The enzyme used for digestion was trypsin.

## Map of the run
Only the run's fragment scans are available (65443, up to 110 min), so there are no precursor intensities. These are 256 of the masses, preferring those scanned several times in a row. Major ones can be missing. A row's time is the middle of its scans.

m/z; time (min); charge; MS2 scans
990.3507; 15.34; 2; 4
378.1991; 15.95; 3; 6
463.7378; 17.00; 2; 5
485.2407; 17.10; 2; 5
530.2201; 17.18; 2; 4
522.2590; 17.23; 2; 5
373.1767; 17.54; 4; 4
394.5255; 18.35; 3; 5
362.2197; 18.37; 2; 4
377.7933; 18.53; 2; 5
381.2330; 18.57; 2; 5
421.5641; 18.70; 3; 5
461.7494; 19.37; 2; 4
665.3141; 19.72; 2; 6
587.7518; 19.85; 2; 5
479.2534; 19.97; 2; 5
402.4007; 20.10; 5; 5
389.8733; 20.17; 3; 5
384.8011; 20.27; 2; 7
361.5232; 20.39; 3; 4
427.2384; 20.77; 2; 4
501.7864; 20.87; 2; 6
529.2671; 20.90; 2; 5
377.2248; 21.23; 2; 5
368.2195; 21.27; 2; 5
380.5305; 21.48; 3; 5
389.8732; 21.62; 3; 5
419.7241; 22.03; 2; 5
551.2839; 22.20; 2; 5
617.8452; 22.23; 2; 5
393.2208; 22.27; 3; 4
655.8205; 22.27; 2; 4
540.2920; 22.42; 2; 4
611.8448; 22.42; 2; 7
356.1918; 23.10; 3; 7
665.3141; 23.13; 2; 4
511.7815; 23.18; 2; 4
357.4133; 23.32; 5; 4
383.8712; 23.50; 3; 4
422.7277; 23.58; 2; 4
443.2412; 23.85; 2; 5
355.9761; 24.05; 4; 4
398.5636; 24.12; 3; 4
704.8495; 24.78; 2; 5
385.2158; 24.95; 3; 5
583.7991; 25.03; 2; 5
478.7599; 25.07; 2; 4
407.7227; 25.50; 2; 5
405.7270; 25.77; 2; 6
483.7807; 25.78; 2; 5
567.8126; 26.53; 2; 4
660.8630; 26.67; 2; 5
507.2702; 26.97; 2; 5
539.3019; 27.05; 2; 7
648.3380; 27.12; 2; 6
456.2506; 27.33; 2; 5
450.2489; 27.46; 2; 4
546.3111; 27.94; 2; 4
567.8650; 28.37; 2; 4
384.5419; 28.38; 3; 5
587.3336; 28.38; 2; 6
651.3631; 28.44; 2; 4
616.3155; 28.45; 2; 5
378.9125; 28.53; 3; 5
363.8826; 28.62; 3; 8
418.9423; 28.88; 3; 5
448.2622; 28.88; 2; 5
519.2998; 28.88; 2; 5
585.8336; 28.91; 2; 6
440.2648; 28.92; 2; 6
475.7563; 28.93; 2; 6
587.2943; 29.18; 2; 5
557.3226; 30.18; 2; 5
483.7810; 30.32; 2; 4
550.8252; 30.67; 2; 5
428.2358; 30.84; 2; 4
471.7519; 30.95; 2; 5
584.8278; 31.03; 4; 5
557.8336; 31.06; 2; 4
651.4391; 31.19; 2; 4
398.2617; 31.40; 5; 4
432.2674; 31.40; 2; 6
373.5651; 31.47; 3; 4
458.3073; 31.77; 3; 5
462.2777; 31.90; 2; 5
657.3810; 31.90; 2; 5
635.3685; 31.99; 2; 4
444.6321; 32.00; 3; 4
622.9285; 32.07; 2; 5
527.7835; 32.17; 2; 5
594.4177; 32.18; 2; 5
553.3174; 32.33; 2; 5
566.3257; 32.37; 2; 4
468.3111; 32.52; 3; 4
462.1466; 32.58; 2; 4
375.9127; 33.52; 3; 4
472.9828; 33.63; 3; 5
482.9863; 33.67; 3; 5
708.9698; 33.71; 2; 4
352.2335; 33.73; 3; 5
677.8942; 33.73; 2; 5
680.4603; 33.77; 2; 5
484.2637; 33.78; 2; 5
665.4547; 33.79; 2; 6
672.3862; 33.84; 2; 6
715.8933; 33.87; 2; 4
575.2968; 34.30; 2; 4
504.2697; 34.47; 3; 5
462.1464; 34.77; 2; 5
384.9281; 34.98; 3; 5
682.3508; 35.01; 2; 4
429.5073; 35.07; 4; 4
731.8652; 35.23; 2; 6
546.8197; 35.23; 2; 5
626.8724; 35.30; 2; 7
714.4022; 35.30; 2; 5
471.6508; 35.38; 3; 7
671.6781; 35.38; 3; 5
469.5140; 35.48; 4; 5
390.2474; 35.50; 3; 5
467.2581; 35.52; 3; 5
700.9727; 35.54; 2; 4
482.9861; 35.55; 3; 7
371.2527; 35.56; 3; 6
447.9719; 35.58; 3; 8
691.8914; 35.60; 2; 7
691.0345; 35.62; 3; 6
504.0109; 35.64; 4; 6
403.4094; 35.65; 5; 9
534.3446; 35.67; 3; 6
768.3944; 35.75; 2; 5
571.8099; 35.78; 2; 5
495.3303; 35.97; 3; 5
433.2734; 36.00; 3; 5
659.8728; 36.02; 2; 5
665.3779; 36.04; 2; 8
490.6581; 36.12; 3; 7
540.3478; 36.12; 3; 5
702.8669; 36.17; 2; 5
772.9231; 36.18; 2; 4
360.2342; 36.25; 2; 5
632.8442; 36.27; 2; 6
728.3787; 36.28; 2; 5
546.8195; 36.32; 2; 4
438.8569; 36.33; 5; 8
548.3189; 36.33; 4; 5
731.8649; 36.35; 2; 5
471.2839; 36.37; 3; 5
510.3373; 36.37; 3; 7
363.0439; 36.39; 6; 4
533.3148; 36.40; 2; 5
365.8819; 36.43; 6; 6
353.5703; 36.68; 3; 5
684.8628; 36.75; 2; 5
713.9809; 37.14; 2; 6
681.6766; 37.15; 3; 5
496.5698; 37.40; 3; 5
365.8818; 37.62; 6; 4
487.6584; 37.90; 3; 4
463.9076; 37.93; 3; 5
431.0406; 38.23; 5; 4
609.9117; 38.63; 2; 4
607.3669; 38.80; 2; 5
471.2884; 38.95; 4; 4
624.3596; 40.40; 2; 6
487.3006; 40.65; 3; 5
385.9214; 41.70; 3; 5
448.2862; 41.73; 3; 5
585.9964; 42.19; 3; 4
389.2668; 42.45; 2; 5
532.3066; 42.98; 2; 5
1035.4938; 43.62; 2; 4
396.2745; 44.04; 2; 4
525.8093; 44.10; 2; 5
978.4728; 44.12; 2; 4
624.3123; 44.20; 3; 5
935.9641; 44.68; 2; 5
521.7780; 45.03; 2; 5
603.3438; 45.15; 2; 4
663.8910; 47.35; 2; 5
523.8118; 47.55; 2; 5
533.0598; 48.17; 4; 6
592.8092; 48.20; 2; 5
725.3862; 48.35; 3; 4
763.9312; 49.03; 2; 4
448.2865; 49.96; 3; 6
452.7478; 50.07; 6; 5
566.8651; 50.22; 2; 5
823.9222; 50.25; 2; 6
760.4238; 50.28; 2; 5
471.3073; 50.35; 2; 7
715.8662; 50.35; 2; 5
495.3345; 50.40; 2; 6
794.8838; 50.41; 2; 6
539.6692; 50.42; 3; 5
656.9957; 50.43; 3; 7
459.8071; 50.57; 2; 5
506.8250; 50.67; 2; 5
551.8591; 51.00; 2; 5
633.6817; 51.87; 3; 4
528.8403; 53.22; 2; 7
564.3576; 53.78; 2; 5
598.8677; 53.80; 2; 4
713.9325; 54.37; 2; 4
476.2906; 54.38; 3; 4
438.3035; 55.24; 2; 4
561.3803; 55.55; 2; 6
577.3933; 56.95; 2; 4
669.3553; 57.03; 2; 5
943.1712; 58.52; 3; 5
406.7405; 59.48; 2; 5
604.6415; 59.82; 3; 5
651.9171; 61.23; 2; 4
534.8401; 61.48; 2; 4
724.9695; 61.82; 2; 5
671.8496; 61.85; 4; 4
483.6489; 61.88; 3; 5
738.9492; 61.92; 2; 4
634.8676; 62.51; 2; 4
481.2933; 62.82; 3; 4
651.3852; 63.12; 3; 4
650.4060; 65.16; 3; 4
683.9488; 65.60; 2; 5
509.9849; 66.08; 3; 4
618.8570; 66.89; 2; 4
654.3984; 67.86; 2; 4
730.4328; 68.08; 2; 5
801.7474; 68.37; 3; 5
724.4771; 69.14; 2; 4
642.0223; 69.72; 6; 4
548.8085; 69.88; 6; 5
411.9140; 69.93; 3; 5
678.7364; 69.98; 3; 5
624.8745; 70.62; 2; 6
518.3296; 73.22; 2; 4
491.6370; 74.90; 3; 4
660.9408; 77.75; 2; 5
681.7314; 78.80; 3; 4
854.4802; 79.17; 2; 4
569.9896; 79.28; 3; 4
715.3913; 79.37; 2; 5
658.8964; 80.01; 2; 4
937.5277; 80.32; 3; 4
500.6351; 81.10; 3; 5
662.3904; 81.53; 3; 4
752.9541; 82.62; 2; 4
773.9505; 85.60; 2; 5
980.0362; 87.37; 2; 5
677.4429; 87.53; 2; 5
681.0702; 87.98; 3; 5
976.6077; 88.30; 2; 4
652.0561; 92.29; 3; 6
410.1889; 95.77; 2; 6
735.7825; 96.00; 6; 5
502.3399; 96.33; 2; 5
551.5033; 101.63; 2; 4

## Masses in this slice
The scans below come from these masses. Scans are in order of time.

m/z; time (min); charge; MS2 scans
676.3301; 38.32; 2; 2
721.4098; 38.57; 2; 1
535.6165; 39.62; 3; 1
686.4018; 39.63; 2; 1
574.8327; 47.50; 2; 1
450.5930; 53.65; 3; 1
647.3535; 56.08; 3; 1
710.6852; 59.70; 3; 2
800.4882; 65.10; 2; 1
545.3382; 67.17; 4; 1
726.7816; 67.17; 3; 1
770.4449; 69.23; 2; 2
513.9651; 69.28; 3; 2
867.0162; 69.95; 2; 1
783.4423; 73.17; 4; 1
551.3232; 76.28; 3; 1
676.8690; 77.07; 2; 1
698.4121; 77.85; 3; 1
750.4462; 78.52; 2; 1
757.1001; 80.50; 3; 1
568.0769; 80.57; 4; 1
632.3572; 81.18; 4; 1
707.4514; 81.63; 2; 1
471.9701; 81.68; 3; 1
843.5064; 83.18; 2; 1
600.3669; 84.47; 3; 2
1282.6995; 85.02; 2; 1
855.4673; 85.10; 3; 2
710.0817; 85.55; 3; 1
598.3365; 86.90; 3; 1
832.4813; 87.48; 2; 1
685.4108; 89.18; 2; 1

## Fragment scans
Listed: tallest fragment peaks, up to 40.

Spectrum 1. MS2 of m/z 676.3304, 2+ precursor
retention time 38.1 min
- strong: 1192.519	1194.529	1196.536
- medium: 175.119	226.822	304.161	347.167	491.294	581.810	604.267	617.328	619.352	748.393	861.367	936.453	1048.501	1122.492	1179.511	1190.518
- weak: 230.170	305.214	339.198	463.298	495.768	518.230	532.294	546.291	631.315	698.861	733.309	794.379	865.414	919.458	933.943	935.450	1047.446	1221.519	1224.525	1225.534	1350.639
Labelled peaks: y1 +R at 175.119; y2 +E at 304.161; y5 +GNE at 604.267; y6 +E at 733.309; y7 +Q at 861.367; b1 +[TMTpro]-W at 491.294; b2 +Q at 619.352; b3 +E at 748.393; b5 +GN at 919.458; b6 +E at 1048.501; a1 at 463.298; cleaved tag at 305.214
Top candidate: [TMTpro]-WQEGNEER - 0.99
Probable co-eluting peptide: [TMTpro]-RTDAQNTAAYIGNGDR, charge 3, m/z 676.34; its peaks: y3 at 347.167; y5 at 518.230; y6 at 631.315; y7 at 794.379; y8 at 865.414; y9 at 936.453; y13 at 1350.639

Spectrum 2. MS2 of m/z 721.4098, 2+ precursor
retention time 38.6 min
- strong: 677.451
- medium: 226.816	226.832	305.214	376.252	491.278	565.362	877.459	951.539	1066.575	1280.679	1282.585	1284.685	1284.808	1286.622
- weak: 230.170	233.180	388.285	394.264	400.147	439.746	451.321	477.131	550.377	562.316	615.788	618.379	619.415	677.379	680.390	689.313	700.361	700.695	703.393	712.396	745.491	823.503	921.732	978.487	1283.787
Labelled peaks: y1 +K[TMTpro] at 451.321; y2 +N at 565.362; y3 +D at 680.390; y6 +ATV at 951.539; y7 +N[Deamidated] at 1066.575; b1 +[TMTpro]-A at 376.252; b2 +N[Deamidated] at 491.278; b3 +A at 562.316; b6 +TVD at 877.459; cleaved tag at 305.214
Top candidate: [TMTpro]-AN[Deamidated]ATVDNK[TMTpro] - 0.99

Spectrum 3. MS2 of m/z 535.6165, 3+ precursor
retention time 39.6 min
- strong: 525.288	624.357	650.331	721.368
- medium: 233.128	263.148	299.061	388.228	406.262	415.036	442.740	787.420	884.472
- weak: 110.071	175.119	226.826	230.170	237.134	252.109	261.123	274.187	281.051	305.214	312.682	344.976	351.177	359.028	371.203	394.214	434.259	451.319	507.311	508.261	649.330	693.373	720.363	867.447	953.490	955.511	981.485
Labelled peaks: y1 +R at 175.119; y2 +V at 274.187; y3 +N at 388.228; y4 +H at 525.288; y4²⁺ at 263.148; y5 +V at 624.357; y5²⁺ at 312.682; y6 +Y at 787.420; y6²⁺ at 394.214; y7 +P at 884.472; y7²⁺ at 442.740; y8 +A at 955.511; b1 +[TMTpro]-T at 406.262; b3 +ED at 650.331; b4 +A at 721.368; b6 +PY at 981.485; y3-NH3 at 371.203; y4-NH3 at 508.261; y7-NH3 at 867.447; a2 at 507.311; a4 at 693.373; a6 at 953.490; int. PY-CO at 233.128; int. VH at 237.134; int. HN at 252.109; int. PY at 261.123; int. VHN at 351.177; H immonium at 110.071; cleaved tag at 305.214
Top candidate: [TMTpro]-TEDAPYVHNVR - 0.99

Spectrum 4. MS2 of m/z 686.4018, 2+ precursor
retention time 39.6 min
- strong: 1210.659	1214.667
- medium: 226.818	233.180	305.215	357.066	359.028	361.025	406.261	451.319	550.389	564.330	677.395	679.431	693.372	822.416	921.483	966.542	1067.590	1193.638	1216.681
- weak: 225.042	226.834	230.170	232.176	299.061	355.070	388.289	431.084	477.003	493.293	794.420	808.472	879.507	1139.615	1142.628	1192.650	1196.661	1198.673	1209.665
Labelled peaks: none made
Top candidate: no peptide assigned

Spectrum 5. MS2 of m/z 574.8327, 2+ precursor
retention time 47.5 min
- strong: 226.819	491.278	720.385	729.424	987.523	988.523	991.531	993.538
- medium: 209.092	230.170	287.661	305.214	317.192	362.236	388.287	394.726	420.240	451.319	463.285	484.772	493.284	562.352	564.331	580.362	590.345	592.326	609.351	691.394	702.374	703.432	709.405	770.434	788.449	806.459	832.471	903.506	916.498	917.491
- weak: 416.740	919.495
Labelled peaks: y3 +AAR at 317.192; y7 at 729.424; b1 +[TMTpro]-D at 420.240; b2 +A at 491.278; b3 +V at 590.345; b4 +L at 703.432; b5 +E at 832.471; b6 +A at 903.506; a2 at 463.285; a3 at 562.352; cleaved tag at 305.214
Top candidate: [TMTpro]-DAVLEAAR - 0.80; else none of these - 0.20

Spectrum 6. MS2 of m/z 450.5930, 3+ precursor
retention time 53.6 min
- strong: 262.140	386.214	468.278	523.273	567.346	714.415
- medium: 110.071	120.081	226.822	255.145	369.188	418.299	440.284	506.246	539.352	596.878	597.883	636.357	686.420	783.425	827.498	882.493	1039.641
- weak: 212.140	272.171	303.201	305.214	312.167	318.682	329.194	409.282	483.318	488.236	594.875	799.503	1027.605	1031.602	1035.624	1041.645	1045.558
Labelled peaks: y2 +PR at 272.171; y3 +G at 329.194; y4 +G at 386.214; y5 +H at 523.273; y5²⁺ at 262.140; y6 +I at 636.357; y6²⁺ at 318.682; y7 +F at 783.425; y8 +V at 882.493; b1 +[TMTpro]-Y at 468.278; b2 +V at 567.346; b3 +F at 714.415; b4 +I at 827.498; y2-NH3 at 255.145; y3-NH3 at 312.167; y4-NH3 at 369.188; y5-NH3 at 506.246; a1 at 440.284; a2 at 539.352; a3 at 686.420; a4 at 799.503; H immonium at 110.071; F immonium at 120.081; cleaved tag at 305.214
Top candidate: [TMTpro]-YVFIHGGPR - 0.99

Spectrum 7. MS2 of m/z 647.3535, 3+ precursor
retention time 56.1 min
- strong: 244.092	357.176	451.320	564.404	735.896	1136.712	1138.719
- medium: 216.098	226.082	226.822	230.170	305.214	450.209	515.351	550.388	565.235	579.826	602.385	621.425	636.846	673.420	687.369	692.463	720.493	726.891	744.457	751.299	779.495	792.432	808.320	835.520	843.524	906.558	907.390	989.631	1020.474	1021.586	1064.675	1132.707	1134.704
Labelled peaks: y1 +K[TMTpro] at 451.320; y2 +L at 564.404; y4 +GV at 720.493; y5 +D at 835.520; y6 +A at 906.558; y7 +D at 1021.586; y8²⁺ +H at 579.826; y10²⁺ +GG at 636.846; y11²⁺ +T at 687.369; y12²⁺ +P at 735.896; y13²⁺ +I at 792.432; b2 +NE at 244.092; b3 +I at 357.176; y12-H2O²⁺ at 726.891; b2-H2O at 226.082; a2 at 216.098; int. PTGGH at 450.209; int. PTGGHD at 565.235; cleaved tag at 305.214
Top candidate: NEIIPTGGHDADGVLK[TMTpro] - 0.99

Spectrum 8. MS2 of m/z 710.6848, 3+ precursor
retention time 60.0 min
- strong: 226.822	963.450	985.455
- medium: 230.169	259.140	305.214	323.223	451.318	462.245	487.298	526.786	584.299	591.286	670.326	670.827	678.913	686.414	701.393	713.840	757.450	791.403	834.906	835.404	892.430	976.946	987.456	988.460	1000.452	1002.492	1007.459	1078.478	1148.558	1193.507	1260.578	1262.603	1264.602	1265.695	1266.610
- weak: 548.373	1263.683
Labelled peaks: y3 +WTR at 462.245; y4 +E at 591.286; y6 +SI at 791.403; y8 +GD at 963.450; y9 +N[Deamidated] at 1078.478; y10 +D at 1193.507; b6²⁺ at 526.786; b7²⁺ +N[Deamidated] at 584.299; b9²⁺ +GD at 670.326; b10²⁺ +S at 713.840; b12²⁺ +IE at 834.906; y2-NH3 at 259.140; b3-NH3 at 686.414; b4-NH3 at 757.450; cleaved tag at 305.214; b9²⁺ isotope at 670.827; b12²⁺ isotope at 835.404
Top candidate: [TMTpro]-LREAYDN[Deamidated]GDSIEWTR - 0.99

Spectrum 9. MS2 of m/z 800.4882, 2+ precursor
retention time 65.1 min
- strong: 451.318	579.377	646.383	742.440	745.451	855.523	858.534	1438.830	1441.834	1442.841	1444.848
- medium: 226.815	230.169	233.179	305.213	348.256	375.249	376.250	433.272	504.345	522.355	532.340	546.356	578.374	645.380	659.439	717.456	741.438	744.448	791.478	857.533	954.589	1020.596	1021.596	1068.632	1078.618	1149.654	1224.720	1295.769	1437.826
Labelled peaks: y1 +K[TMTpro] at 451.318; y2 +A at 522.355; y3 +G at 579.377; y4 +Y at 742.440; y5 +L at 855.523; y6 +V at 954.589; y7 +N at 1068.632; y9 +GV at 1224.720; b1 +[TMTpro]-A at 376.250; b2 +G at 433.272; b3 +V at 532.340; b4 +N at 646.383; b5 +V at 745.451; b6 +L at 858.534; b7 +Y at 1021.596; b8 +G at 1078.618; b9 +A at 1149.654; a1 at 348.256; a3 at 504.345; a5 at 717.456; precursor-H2O²⁺ at 791.478; cleaved tag at 305.213
Top candidate: [TMTpro]-AGVNVLYGAK[TMTpro] - 0.99

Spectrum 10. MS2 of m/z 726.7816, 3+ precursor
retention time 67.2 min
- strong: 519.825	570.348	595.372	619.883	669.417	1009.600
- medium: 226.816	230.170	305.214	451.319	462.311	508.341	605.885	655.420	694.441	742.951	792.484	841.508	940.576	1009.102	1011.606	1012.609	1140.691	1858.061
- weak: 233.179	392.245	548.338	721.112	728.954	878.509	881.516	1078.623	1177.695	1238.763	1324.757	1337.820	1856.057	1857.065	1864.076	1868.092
Labelled peaks: y1 +K[TMTpro] at 451.319; y2 +G at 508.341; y3 +S at 595.372; y4 +V at 694.441; y5 +F at 841.508; y6 +V at 940.576; y8 +TV at 1140.691; b1 +[TMTpro]-S at 392.245; b3²⁺ +K[TMTpro]V at 462.311; b4²⁺ +D at 519.825; b5²⁺ +T at 570.348; b6 +V at 1238.763; b6²⁺ at 619.883; b7 +V at 1337.820; b7²⁺ at 669.417; b8²⁺ +F at 742.951; b9²⁺ +V at 792.484; precursor-NH3³⁺ at 721.112; cleaved tag at 305.214
Top candidate: [TMTpro]-SK[TMTpro]VDTVVFVSGK[TMTpro] - 0.99

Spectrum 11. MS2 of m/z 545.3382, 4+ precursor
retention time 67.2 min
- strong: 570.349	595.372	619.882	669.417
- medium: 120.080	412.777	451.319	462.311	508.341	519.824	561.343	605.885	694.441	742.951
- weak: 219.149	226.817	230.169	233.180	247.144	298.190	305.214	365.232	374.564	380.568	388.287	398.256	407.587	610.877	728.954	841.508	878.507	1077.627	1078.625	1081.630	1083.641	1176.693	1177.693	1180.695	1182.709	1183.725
Same neutral mass as scan 10, at another charge and at about the same time. Recurring here: that scan's b6²⁺, b7²⁺, b8²⁺, y1, y2, y3, y4 and y5.
Labelled peaks: y1 +K[TMTpro] at 451.319; y2 +G at 508.341; y3 +S at 595.372; y3²⁺ at 298.190; y4 +V at 694.441; y5 +F at 841.508; b2²⁺ +[TMTpro]-SK[TMTpro] at 412.777; b3²⁺ +V at 462.311; b4²⁺ +D at 519.824; b5²⁺ +T at 570.349; b6²⁺ +V at 619.882; b7²⁺ +V at 669.417; b8²⁺ +F at 742.951; b5-H2O²⁺ at 561.343; b6-H2O²⁺ at 610.877; int. VF-CO at 219.149; int. VF at 247.144; F immonium at 120.080; cleaved tag at 305.214
Top candidate: [TMTpro]-SK[TMTpro]VDTVVFVSGK[TMTpro] - 0.99

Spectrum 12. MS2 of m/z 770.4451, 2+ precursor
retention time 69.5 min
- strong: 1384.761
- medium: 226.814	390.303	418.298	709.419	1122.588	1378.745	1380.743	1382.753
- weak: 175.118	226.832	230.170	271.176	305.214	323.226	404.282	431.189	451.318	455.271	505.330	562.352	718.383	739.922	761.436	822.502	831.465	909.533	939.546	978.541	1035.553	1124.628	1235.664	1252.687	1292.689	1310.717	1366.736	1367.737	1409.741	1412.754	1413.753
Labelled peaks: y1 +R at 175.118; y6 at 718.383; y7 +I at 831.465; y8 +F at 978.541; y9 +G at 1035.553; y10 +S at 1122.588; b1 +[TMTpro]-L at 418.298; b2 +S at 505.330; b3 +G at 562.352; b4 +F at 709.419; b5 +I at 822.502; b6 +S at 909.533; b8 +SQ at 1124.628; b9 +Q at 1252.687; y2-NH3 at 271.176; b9-NH3 at 1235.664; a1 at 390.303; precursor-H2O²⁺ at 761.436; int. SSQQ at 431.189; cleaved tag at 305.214
Top candidate: [TMTpro]-LSGFISSQQIR - 0.99

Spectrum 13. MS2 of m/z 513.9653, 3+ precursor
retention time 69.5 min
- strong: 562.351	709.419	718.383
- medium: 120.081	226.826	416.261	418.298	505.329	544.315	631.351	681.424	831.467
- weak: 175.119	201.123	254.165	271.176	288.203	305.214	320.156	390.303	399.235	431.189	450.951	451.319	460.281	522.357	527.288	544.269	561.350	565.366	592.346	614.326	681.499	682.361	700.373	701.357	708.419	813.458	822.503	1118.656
Same neutral mass as scan 12, at another charge and at about the same time. The peaks in common include that scan's b1, b2, b3, b4, b5, y1, y6 and y7.
Labelled peaks: y1 +R at 175.119; y2 +I at 288.203; y3 +Q at 416.261; y4 +Q at 544.315; y5 +S at 631.351; y6 +S at 718.383; y7 +I at 831.467; b1 +[TMTpro]-L at 418.298; b2 +S at 505.329; b3 +G at 562.351; b4 +F at 709.419; b5 +I at 822.503; y2-NH3 at 271.176; y3-NH3 at 399.235; y4-NH3 at 527.288; y5-NH3 at 614.326; y6-H2O at 700.373; y6-NH3 at 701.357; y7-H2O at 813.458; a1 at 390.303; a4 at 681.424; int. IS at 201.123; int. SSQQ at 431.189; F immonium at 120.081; cleaved tag at 305.214
Top candidate: [TMTpro]-LSGFISSQQIR - 0.99

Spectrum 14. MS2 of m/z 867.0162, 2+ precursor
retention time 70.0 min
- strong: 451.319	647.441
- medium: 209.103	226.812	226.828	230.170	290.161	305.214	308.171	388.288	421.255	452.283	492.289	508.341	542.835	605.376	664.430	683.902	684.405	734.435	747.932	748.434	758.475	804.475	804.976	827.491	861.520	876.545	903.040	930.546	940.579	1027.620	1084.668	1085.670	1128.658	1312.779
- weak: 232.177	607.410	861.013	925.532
Labelled peaks: y1 +K[TMTpro] at 451.319; y2 +G at 508.341; y3 +V at 607.410; y4 +G at 664.430; y5 +Y at 827.491; y6 +I at 940.579; y8 +TS at 1128.658; y10 +AL at 1312.779; b2 +HA at 209.103; b3 +V at 308.171; b4 +I at 421.255; b5 +A at 492.289; b6 +L at 605.376; b3-H2O at 290.161; cleaved tag at 305.214
Top candidate: HAVIALTSIYGVGK[TMTpro] - 0.99

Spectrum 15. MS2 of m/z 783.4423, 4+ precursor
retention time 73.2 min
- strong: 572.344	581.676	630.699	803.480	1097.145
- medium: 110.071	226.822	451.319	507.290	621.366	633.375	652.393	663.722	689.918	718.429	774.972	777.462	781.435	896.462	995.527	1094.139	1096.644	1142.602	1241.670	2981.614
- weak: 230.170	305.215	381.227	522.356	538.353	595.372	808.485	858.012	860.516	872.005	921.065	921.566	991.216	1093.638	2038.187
Labelled peaks: y1 +K[TMTpro] at 451.319; y2 +S at 538.353; y3 +G at 595.372; y4 +G at 652.393; y5 +E at 781.435; y6 +D at 896.462; y7 +V at 995.527; y8 +F at 1142.602; y9 +V at 1241.670; b7²⁺ at 633.375; b8²⁺ +I at 689.918; b9²⁺ +G at 718.429; b10²⁺ +L at 774.972; b11²⁺ +G at 803.480; b12²⁺ +H at 872.005; b12³⁺ at 581.676; b13³⁺ +F at 630.699; b14³⁺ +V at 663.722; H immonium at 110.071; cleaved tag at 305.215
Top candidate: [TMTpro]-K[TMTpro]NTQGAGIGLGHFVFVDEGGSK[TMTpro] - 0.99

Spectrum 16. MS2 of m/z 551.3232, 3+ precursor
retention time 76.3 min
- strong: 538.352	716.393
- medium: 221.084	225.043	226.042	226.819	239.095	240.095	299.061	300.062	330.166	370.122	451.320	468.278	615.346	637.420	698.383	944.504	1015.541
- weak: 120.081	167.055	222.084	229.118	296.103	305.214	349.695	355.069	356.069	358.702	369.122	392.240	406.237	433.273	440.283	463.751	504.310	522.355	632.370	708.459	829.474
Labelled peaks: y1 +K[TMTpro] at 451.320; y2 +S at 538.352; y3 +V at 637.420; y4 +A at 708.459; b1 +[TMTpro]-Y at 468.278; b2 +F at 615.346; b3 +T at 716.393; b4 +L at 829.474; b5 +N[Deamidated] at 944.504; b6 +A at 1015.541; b3-H2O at 698.383; a1 at 440.283; int. LN[Deamidated] at 229.118; int. TLN[Deamidated] at 330.166; F immonium at 120.081; cleaved tag at 305.214
Top candidate: [TMTpro]-YFTLN[Deamidated]AVSK[TMTpro] - 0.99

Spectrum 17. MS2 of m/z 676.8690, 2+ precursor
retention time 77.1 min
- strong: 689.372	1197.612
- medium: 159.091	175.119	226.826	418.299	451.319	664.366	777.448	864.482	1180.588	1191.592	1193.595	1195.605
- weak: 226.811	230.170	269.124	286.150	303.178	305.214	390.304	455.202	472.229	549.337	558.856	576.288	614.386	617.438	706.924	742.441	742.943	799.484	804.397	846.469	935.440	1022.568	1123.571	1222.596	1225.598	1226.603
Labelled peaks: y1 +R at 175.119; y2 +Q at 303.178; y4 +SW at 576.288; y5 +L at 689.372; y6 +D at 804.397; y7 +M at 935.440; b1 +[TMTpro]-L at 418.299; b2 +M at 549.337; b3 +D at 664.366; b4 +L at 777.448; b5 +S at 864.482; y2-NH3 at 286.150; y3-NH3 at 472.229; b5-H2O at 846.469; a1 at 390.304; W immonium at 159.091; cleaved tag at 305.214
Top candidate: [TMTpro]-LMDLSWQR - 0.99

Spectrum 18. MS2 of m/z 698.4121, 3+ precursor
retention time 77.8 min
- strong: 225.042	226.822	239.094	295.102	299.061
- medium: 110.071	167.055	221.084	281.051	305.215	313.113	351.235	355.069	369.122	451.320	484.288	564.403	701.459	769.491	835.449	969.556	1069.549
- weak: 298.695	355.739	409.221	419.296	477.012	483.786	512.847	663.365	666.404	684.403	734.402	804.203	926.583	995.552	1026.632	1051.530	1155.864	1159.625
Labelled peaks: y1 +K[TMTpro] at 451.320; y2 +L at 564.403; y3 +H at 701.459; y3²⁺ at 351.235; y6²⁺ +PLI at 512.847; b4 at 663.365; b5 +A at 734.402; b6 +T at 835.449; b8 +FS at 1069.549; b8-H2O at 1051.530; H immonium at 110.071; cleaved tag at 305.215
Top candidate: [TMTpro]-EASAATFSPLIHLK[TMTpro] - 0.99

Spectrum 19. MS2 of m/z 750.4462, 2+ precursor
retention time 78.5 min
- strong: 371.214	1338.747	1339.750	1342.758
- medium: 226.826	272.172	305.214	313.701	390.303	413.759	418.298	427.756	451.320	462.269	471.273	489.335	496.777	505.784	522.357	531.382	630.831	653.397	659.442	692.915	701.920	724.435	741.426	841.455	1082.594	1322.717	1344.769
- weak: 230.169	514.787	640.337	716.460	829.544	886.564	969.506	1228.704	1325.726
Labelled peaks: y2 +RP at 272.172; y8 at 841.455; y9 +Q at 969.506; y10 +L at 1082.594; b1 +[TMTpro]-I at 418.298; b2 +L at 531.382; b3 +Q at 659.442; b4 +G at 716.460; b5 +L at 829.544; b6 +G at 886.564; b10²⁺ at 692.915; a1 at 390.303; cleaved tag at 305.214
Top candidate: [TMTpro]-ILQGLGLNDRP - 0.99

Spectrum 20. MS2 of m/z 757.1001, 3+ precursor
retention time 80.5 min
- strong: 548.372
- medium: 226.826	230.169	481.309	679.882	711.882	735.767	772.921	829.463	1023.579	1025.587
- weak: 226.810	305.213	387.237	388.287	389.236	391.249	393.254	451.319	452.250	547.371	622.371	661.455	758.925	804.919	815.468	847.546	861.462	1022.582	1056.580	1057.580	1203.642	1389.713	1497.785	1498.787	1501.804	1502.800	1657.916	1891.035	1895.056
Labelled peaks: y1 +K[TMTpro] at 451.319; y2 +P at 548.372; y3 +I at 661.455; b1 +[TMTpro]-M[Oxidation] at 452.250; b6²⁺ at 711.882; b7²⁺ +W at 804.919; b8²⁺ +I at 861.462; b8-CH4SO at 1657.916; precursor-CH4SO³⁺ at 735.767; cleaved tag at 305.213
Top candidate: [TMTpro]-M[Oxidation]FFK[TMTpro]EDWIPK[TMTpro] - 0.99

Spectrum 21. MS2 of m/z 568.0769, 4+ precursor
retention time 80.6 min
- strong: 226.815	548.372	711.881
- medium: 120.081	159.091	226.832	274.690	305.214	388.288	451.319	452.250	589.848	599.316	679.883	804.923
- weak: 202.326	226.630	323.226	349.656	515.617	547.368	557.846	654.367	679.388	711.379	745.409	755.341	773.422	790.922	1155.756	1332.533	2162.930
Same neutral mass as scan 20, in a different charge state and at about the same time. Recurring here: scan 20's b1, b6²⁺, b7²⁺, y1 and y2.
Labelled peaks: y1 +K[TMTpro] at 451.319; y2 +P at 548.372; y2²⁺ at 274.690; b1 +[TMTpro]-M[Oxidation] at 452.250; b2 +F at 599.316; b4²⁺ +FK[TMTpro] at 589.848; b5²⁺ +E at 654.367; b6²⁺ +D at 711.881; b7²⁺ +W at 804.923; F immonium at 120.081; W immonium at 159.091; cleaved tag at 305.214
Top candidate: [TMTpro]-M[Oxidation]FFK[TMTpro]EDWIPK[TMTpro] - 0.99

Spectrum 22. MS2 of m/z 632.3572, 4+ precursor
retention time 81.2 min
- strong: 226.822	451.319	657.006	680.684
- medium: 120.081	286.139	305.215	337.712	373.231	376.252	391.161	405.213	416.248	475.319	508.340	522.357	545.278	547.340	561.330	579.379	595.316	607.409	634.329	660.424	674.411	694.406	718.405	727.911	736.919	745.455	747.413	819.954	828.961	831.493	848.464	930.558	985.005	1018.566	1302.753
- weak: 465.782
Labelled peaks: y1 +K[TMTpro] at 451.319; y2 +A at 522.357; y3 +G at 579.379; y14²⁺ at 848.464; b1 +[TMTpro]-A at 376.252; b2 +V at 475.319; b4 +QD at 718.405; b5 +L at 831.493; b6 +V at 930.558; int. TSP at 286.139; cleaved tag at 305.215
Top candidate: [TMTpro]-AVQDLVASLM[Oxidation]TSPSINGAK[TMTpro] - 0.90

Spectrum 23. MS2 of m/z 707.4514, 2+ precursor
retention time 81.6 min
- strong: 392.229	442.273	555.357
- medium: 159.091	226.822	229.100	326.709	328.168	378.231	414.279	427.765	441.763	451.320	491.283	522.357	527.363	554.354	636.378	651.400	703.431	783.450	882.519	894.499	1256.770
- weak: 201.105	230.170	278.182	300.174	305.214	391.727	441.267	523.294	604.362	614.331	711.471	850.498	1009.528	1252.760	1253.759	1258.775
Labelled peaks: y1 +K[TMTpro] at 451.320; y3 +FL at 711.471; b2 +[TMTpro]-AD at 491.283; b3 +L at 604.362; b4 +V at 703.431; b5 +F at 850.498; cleaved tag at 305.214
Top candidate: [TMTpro]-ADLVFLK[TMTpro] - 0.90
Probable co-eluting peptide: [TMTpro]-HIPMVVMDWGEAK[TMTpro], charge 3, m/z 707.72; its peaks: y2 at 522.357; b2 at 555.357; y3 at 651.400; b4 at 783.450; b5 at 882.519; y5 at 894.499; y6 at 1009.528

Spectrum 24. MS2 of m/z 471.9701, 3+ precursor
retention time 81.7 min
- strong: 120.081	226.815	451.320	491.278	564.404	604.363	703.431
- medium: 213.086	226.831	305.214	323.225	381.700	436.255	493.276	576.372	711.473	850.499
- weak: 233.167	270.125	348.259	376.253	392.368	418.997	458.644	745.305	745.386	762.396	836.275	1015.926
Same neutral mass as scan 23, in a different charge state and at about the same time. The peaks in common include scan 23's b2, b3, b4, b5, y1 and y3.
Labelled peaks: y1 +K[TMTpro] at 451.320; y2 +L at 564.404; y3 +F at 711.473; b1 +[TMTpro]-A at 376.253; b2 +D at 491.278; b3 +L at 604.363; b4 +V at 703.431; b5 +F at 850.499; a1 at 348.259; a3 at 576.372; F immonium at 120.081; cleaved tag at 305.214
Top candidate: [TMTpro]-ADLVFLK[TMTpro] - 0.99

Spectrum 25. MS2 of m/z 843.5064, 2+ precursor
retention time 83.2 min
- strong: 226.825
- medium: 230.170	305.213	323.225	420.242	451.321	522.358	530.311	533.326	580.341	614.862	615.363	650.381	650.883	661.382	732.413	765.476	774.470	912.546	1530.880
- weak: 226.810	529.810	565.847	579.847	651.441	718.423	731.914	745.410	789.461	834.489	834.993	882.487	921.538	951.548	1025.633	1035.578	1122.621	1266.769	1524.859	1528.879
Labelled peaks: y1 +K[TMTpro] at 451.321; y3 +SL at 651.441; y4 +N at 765.476; y5 +F at 912.546; y6 +I at 1025.633; y8 +LQ at 1266.769; b1 +[TMTpro]-D at 420.242; b2 +L at 533.326; b3 +Q at 661.382; b4 +I at 774.470; b5 +F at 921.538; b6 +N at 1035.578; b7 +S at 1122.621; precursor-NH3²⁺ at 834.993; cleaved tag at 305.213
Top candidate: [TMTpro]-DLQIFNSLK[TMTpro] - 0.99

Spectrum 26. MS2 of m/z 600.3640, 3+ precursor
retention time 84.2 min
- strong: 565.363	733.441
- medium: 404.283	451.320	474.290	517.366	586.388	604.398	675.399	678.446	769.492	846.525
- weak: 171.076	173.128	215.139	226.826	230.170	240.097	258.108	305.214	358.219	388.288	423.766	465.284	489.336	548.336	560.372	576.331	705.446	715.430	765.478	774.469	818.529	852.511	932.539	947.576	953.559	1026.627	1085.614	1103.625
Labelled peaks: y1 +K[TMTpro] at 451.320; y2 +N at 565.363; y3 +L at 678.446; y4 +S at 765.478; y5 +S at 852.511; y6 +T at 953.559; b1 +[TMTpro]-V at 404.283; b2 +L at 517.366; b3 +S at 604.398; b4 +E at 733.441; b5 +I at 846.525; b6 +T at 947.576; y2-NH3 at 548.336; b3-H2O at 586.388; b4-H2O at 715.430; b8-H2O at 1103.625; a4 at 705.446; a5 at 818.529; int. IT at 215.139; cleaved tag at 305.214
Top candidate: [TMTpro]-VLSEITSSLNK[TMTpro] - 0.99

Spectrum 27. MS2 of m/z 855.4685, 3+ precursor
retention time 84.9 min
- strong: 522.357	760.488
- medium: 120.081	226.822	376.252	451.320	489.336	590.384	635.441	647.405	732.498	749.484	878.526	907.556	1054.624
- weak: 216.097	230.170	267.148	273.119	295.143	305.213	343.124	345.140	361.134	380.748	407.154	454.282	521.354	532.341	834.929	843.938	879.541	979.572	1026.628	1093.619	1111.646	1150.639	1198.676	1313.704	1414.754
Labelled peaks: y1 +K[TMTpro] at 451.320; y2 +A at 522.357; y3 +I at 635.441; y4 +N at 749.484; y5 +E at 878.526; y6 +T at 979.572; y7 +N at 1093.619; y8 +G at 1150.639; b1 +[TMTpro]-A at 376.252; b2 +I at 489.336; b3 +T at 590.384; b4 +G at 647.405; b5 +I at 760.488; b6 +F at 907.556; b7 +F at 1054.624; b8 +G at 1111.646; b9 +S at 1198.676; b10 +D at 1313.704; b11 +T at 1414.754; a5 at 732.498; a7 at 1026.628; int. NT at 216.097; int. FF-CO at 267.148; int. TGN at 273.119; int. FF at 295.143; int. NTE at 345.140; int. GSDT at 361.134; int. FGSD at 407.154; F immonium at 120.081; cleaved tag at 305.213
Top candidate: [TMTpro]-AITGIFFGSDTGNTENIAK[TMTpro] - 0.99

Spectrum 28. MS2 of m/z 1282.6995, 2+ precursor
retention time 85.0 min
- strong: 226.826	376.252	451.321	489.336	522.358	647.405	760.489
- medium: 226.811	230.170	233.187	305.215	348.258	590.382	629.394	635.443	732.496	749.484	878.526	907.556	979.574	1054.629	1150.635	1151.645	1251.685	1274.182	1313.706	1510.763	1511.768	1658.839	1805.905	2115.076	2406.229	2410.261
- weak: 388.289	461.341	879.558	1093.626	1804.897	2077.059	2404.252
Same neutral mass as scan 27, in a different charge state and at about the same time. Recurring here: that scan's y1, y2, y3, y4, y5, y6, y7 and y8.
Labelled peaks: y1 +K[TMTpro] at 451.321; y2 +A at 522.358; y3 +I at 635.443; y4 +N at 749.484; y5 +E at 878.526; y6 +T at 979.574; y7 +N at 1093.626; y8 +G at 1150.635; y9 +T at 1251.685; y12 +GSD at 1510.763; y14 +FF at 1804.897; b1 +[TMTpro]-A at 376.252; b2 +I at 489.336; b3 +T at 590.382; b4 +G at 647.405; b5 +I at 760.489; b6 +F at 907.556; b7 +F at 1054.629; b10 +GSD at 1313.706; b4-H2O at 629.394; a1 at 348.258; a2 at 461.341; a5 at 732.496; a6 at 879.558; precursor-NH3²⁺ at 1274.182; cleaved tag at 305.215; y8 isotope at 1151.645
Top candidate: [TMTpro]-AITGIFFGSDTGNTENIAK[TMTpro] - 0.99

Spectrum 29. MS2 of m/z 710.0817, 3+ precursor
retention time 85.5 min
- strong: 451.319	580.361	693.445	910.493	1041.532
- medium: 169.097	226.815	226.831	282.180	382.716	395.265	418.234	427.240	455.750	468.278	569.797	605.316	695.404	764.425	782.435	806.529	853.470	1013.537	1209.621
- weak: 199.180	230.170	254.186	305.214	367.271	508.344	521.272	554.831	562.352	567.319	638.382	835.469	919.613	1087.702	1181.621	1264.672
Labelled peaks: y1 +K[TMTpro] at 451.319; y2 +E at 580.361; y3 +I at 693.445; y4 +L at 806.529; y5 +I at 919.613; y7 +PA at 1087.702; b1 +[TMTpro]-Y at 468.278; b3 +LG at 638.382; b4 +G at 695.404; b5 +S at 782.435; b6 +A at 853.470; b7 +G at 910.493; b8 +M at 1041.532; b10 +PA at 1209.621; y2-H2O at 562.352; b5-H2O at 764.425; b6-H2O at 835.469; a8 at 1013.537; a10 at 1181.621; int. PA at 169.097; int. PAI at 282.180; int. PAIL at 395.265; int. PAILI at 508.344; cleaved tag at 305.214
Top candidate: [TMTpro]-YLGGSAGMPAILIEK[TMTpro] - 0.99

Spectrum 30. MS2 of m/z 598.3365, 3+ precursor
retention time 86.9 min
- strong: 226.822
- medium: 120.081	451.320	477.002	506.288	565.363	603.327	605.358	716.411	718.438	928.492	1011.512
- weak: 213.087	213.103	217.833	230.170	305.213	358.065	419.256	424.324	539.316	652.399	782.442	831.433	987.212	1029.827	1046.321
Labelled peaks: y5 at 603.327; y6 +I at 716.411; y7 +D at 831.433; y8 +P at 928.492; b1 +[TMTpro]-N at 419.256; b2 +S at 506.288; b3 +V at 605.358; b4 +L at 718.438; F immonium at 120.081; cleaved tag at 305.213
Top candidate: [TMTpro]-NSVLFPDISMPLR - 0.99

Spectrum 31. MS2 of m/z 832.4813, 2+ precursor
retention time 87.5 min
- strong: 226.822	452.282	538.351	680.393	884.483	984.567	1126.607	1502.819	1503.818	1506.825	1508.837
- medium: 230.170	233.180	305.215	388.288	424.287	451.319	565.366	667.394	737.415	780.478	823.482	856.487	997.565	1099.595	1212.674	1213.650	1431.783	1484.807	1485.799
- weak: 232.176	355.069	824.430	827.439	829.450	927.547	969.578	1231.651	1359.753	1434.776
Labelled peaks: y1 +K[TMTpro] at 451.319; y2 +S at 538.351; y3 +E at 667.394; y4 +L at 780.478; y5 +F at 927.547; y6 +G at 984.567; y7 +D at 1099.595; y8 +L at 1212.674; b1 +[TMTpro]-F at 452.282; b2 +L at 565.366; b3 +D at 680.393; b4 +G at 737.415; b5 +F at 884.483; b6 +L at 997.565; b7 +E at 1126.607; b8 +S at 1213.650; a1 at 424.287; a5 at 856.487; a6 at 969.578; precursor-H2O²⁺ at 823.482; cleaved tag at 305.215
Top candidate: [TMTpro]-FLDGFLESK[TMTpro] - 0.99

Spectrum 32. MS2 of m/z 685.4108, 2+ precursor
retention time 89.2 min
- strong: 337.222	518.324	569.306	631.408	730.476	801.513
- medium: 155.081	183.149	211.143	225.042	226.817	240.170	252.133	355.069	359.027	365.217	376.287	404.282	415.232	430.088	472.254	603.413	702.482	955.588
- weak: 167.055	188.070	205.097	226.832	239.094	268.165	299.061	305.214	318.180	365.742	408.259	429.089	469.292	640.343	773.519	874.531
Labelled peaks: y1 +W at 205.097; y2 +I at 318.180; y3 +P at 415.232; y4 +G at 472.254; y5 +P at 569.306; y6 +A at 640.343; b1 +[TMTpro]-V at 404.282; b2 +N at 518.324; b3 +I at 631.408; b4 +V at 730.476; b5 +A at 801.513; b7 +PG at 955.588; a1 at 376.287; a3 at 603.413; a4 at 702.482; a5 at 773.519; int. PG at 155.081; int. PI-CO at 183.149; int. PI at 211.143; int. PGP at 252.133; int. VAP at 268.165; int. PGPI at 365.217; cleaved tag at 305.214
Top candidate: [TMTpro]-VNIVAPGPIW - 0.99

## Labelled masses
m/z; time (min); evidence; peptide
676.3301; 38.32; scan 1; [TMTpro]-WQEGNEER
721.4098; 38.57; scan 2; [TMTpro]-AN[Deamidated]ATVDNK[TMTpro]
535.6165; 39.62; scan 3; [TMTpro]-TEDAPYVHNVR
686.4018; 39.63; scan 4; not assigned
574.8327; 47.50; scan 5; [TMTpro]-DAVLEAAR (uncertain)
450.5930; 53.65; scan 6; [TMTpro]-YVFIHGGPR
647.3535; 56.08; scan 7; NEIIPTGGHDADGVLK[TMTpro]
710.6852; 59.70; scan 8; [TMTpro]-LREAYDN[Deamidated]GDSIEWTR
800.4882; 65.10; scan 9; [TMTpro]-AGVNVLYGAK[TMTpro]
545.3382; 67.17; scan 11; [TMTpro]-SK[TMTpro]VDTVVFVSGK[TMTpro]
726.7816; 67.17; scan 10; [TMTpro]-SK[TMTpro]VDTVVFVSGK[TMTpro]
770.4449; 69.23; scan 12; [TMTpro]-LSGFISSQQIR
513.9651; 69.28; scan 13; [TMTpro]-LSGFISSQQIR
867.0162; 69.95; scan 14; HAVIALTSIYGVGK[TMTpro]
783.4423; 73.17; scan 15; [TMTpro]-K[TMTpro]NTQGAGIGLGHFVFVDEGGSK[TMTpro]
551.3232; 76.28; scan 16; [TMTpro]-YFTLN[Deamidated]AVSK[TMTpro]
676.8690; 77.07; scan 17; [TMTpro]-LMDLSWQR
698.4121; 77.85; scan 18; [TMTpro]-EASAATFSPLIHLK[TMTpro]
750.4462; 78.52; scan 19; [TMTpro]-ILQGLGLNDRP
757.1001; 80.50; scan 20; [TMTpro]-M[Oxidation]FFK[TMTpro]EDWIPK[TMTpro]
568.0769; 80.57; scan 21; [TMTpro]-M[Oxidation]FFK[TMTpro]EDWIPK[TMTpro]
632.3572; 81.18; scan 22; [TMTpro]-AVQDLVASLM[Oxidation]TSPSINGAK[TMTpro]
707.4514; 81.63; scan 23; [TMTpro]-ADLVFLK[TMTpro]
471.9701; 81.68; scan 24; [TMTpro]-ADLVFLK[TMTpro]
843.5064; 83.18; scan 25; [TMTpro]-DLQIFNSLK[TMTpro]
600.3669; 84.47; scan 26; [TMTpro]-VLSEITSSLNK[TMTpro]
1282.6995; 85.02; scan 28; [TMTpro]-AITGIFFGSDTGNTENIAK[TMTpro]
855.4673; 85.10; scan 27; [TMTpro]-AITGIFFGSDTGNTENIAK[TMTpro]
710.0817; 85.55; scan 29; [TMTpro]-YLGGSAGMPAILIEK[TMTpro]
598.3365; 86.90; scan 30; [TMTpro]-NSVLFPDISMPLR
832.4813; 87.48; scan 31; [TMTpro]-FLDGFLESK[TMTpro]
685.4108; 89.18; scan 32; [TMTpro]-VNIVAPGPIW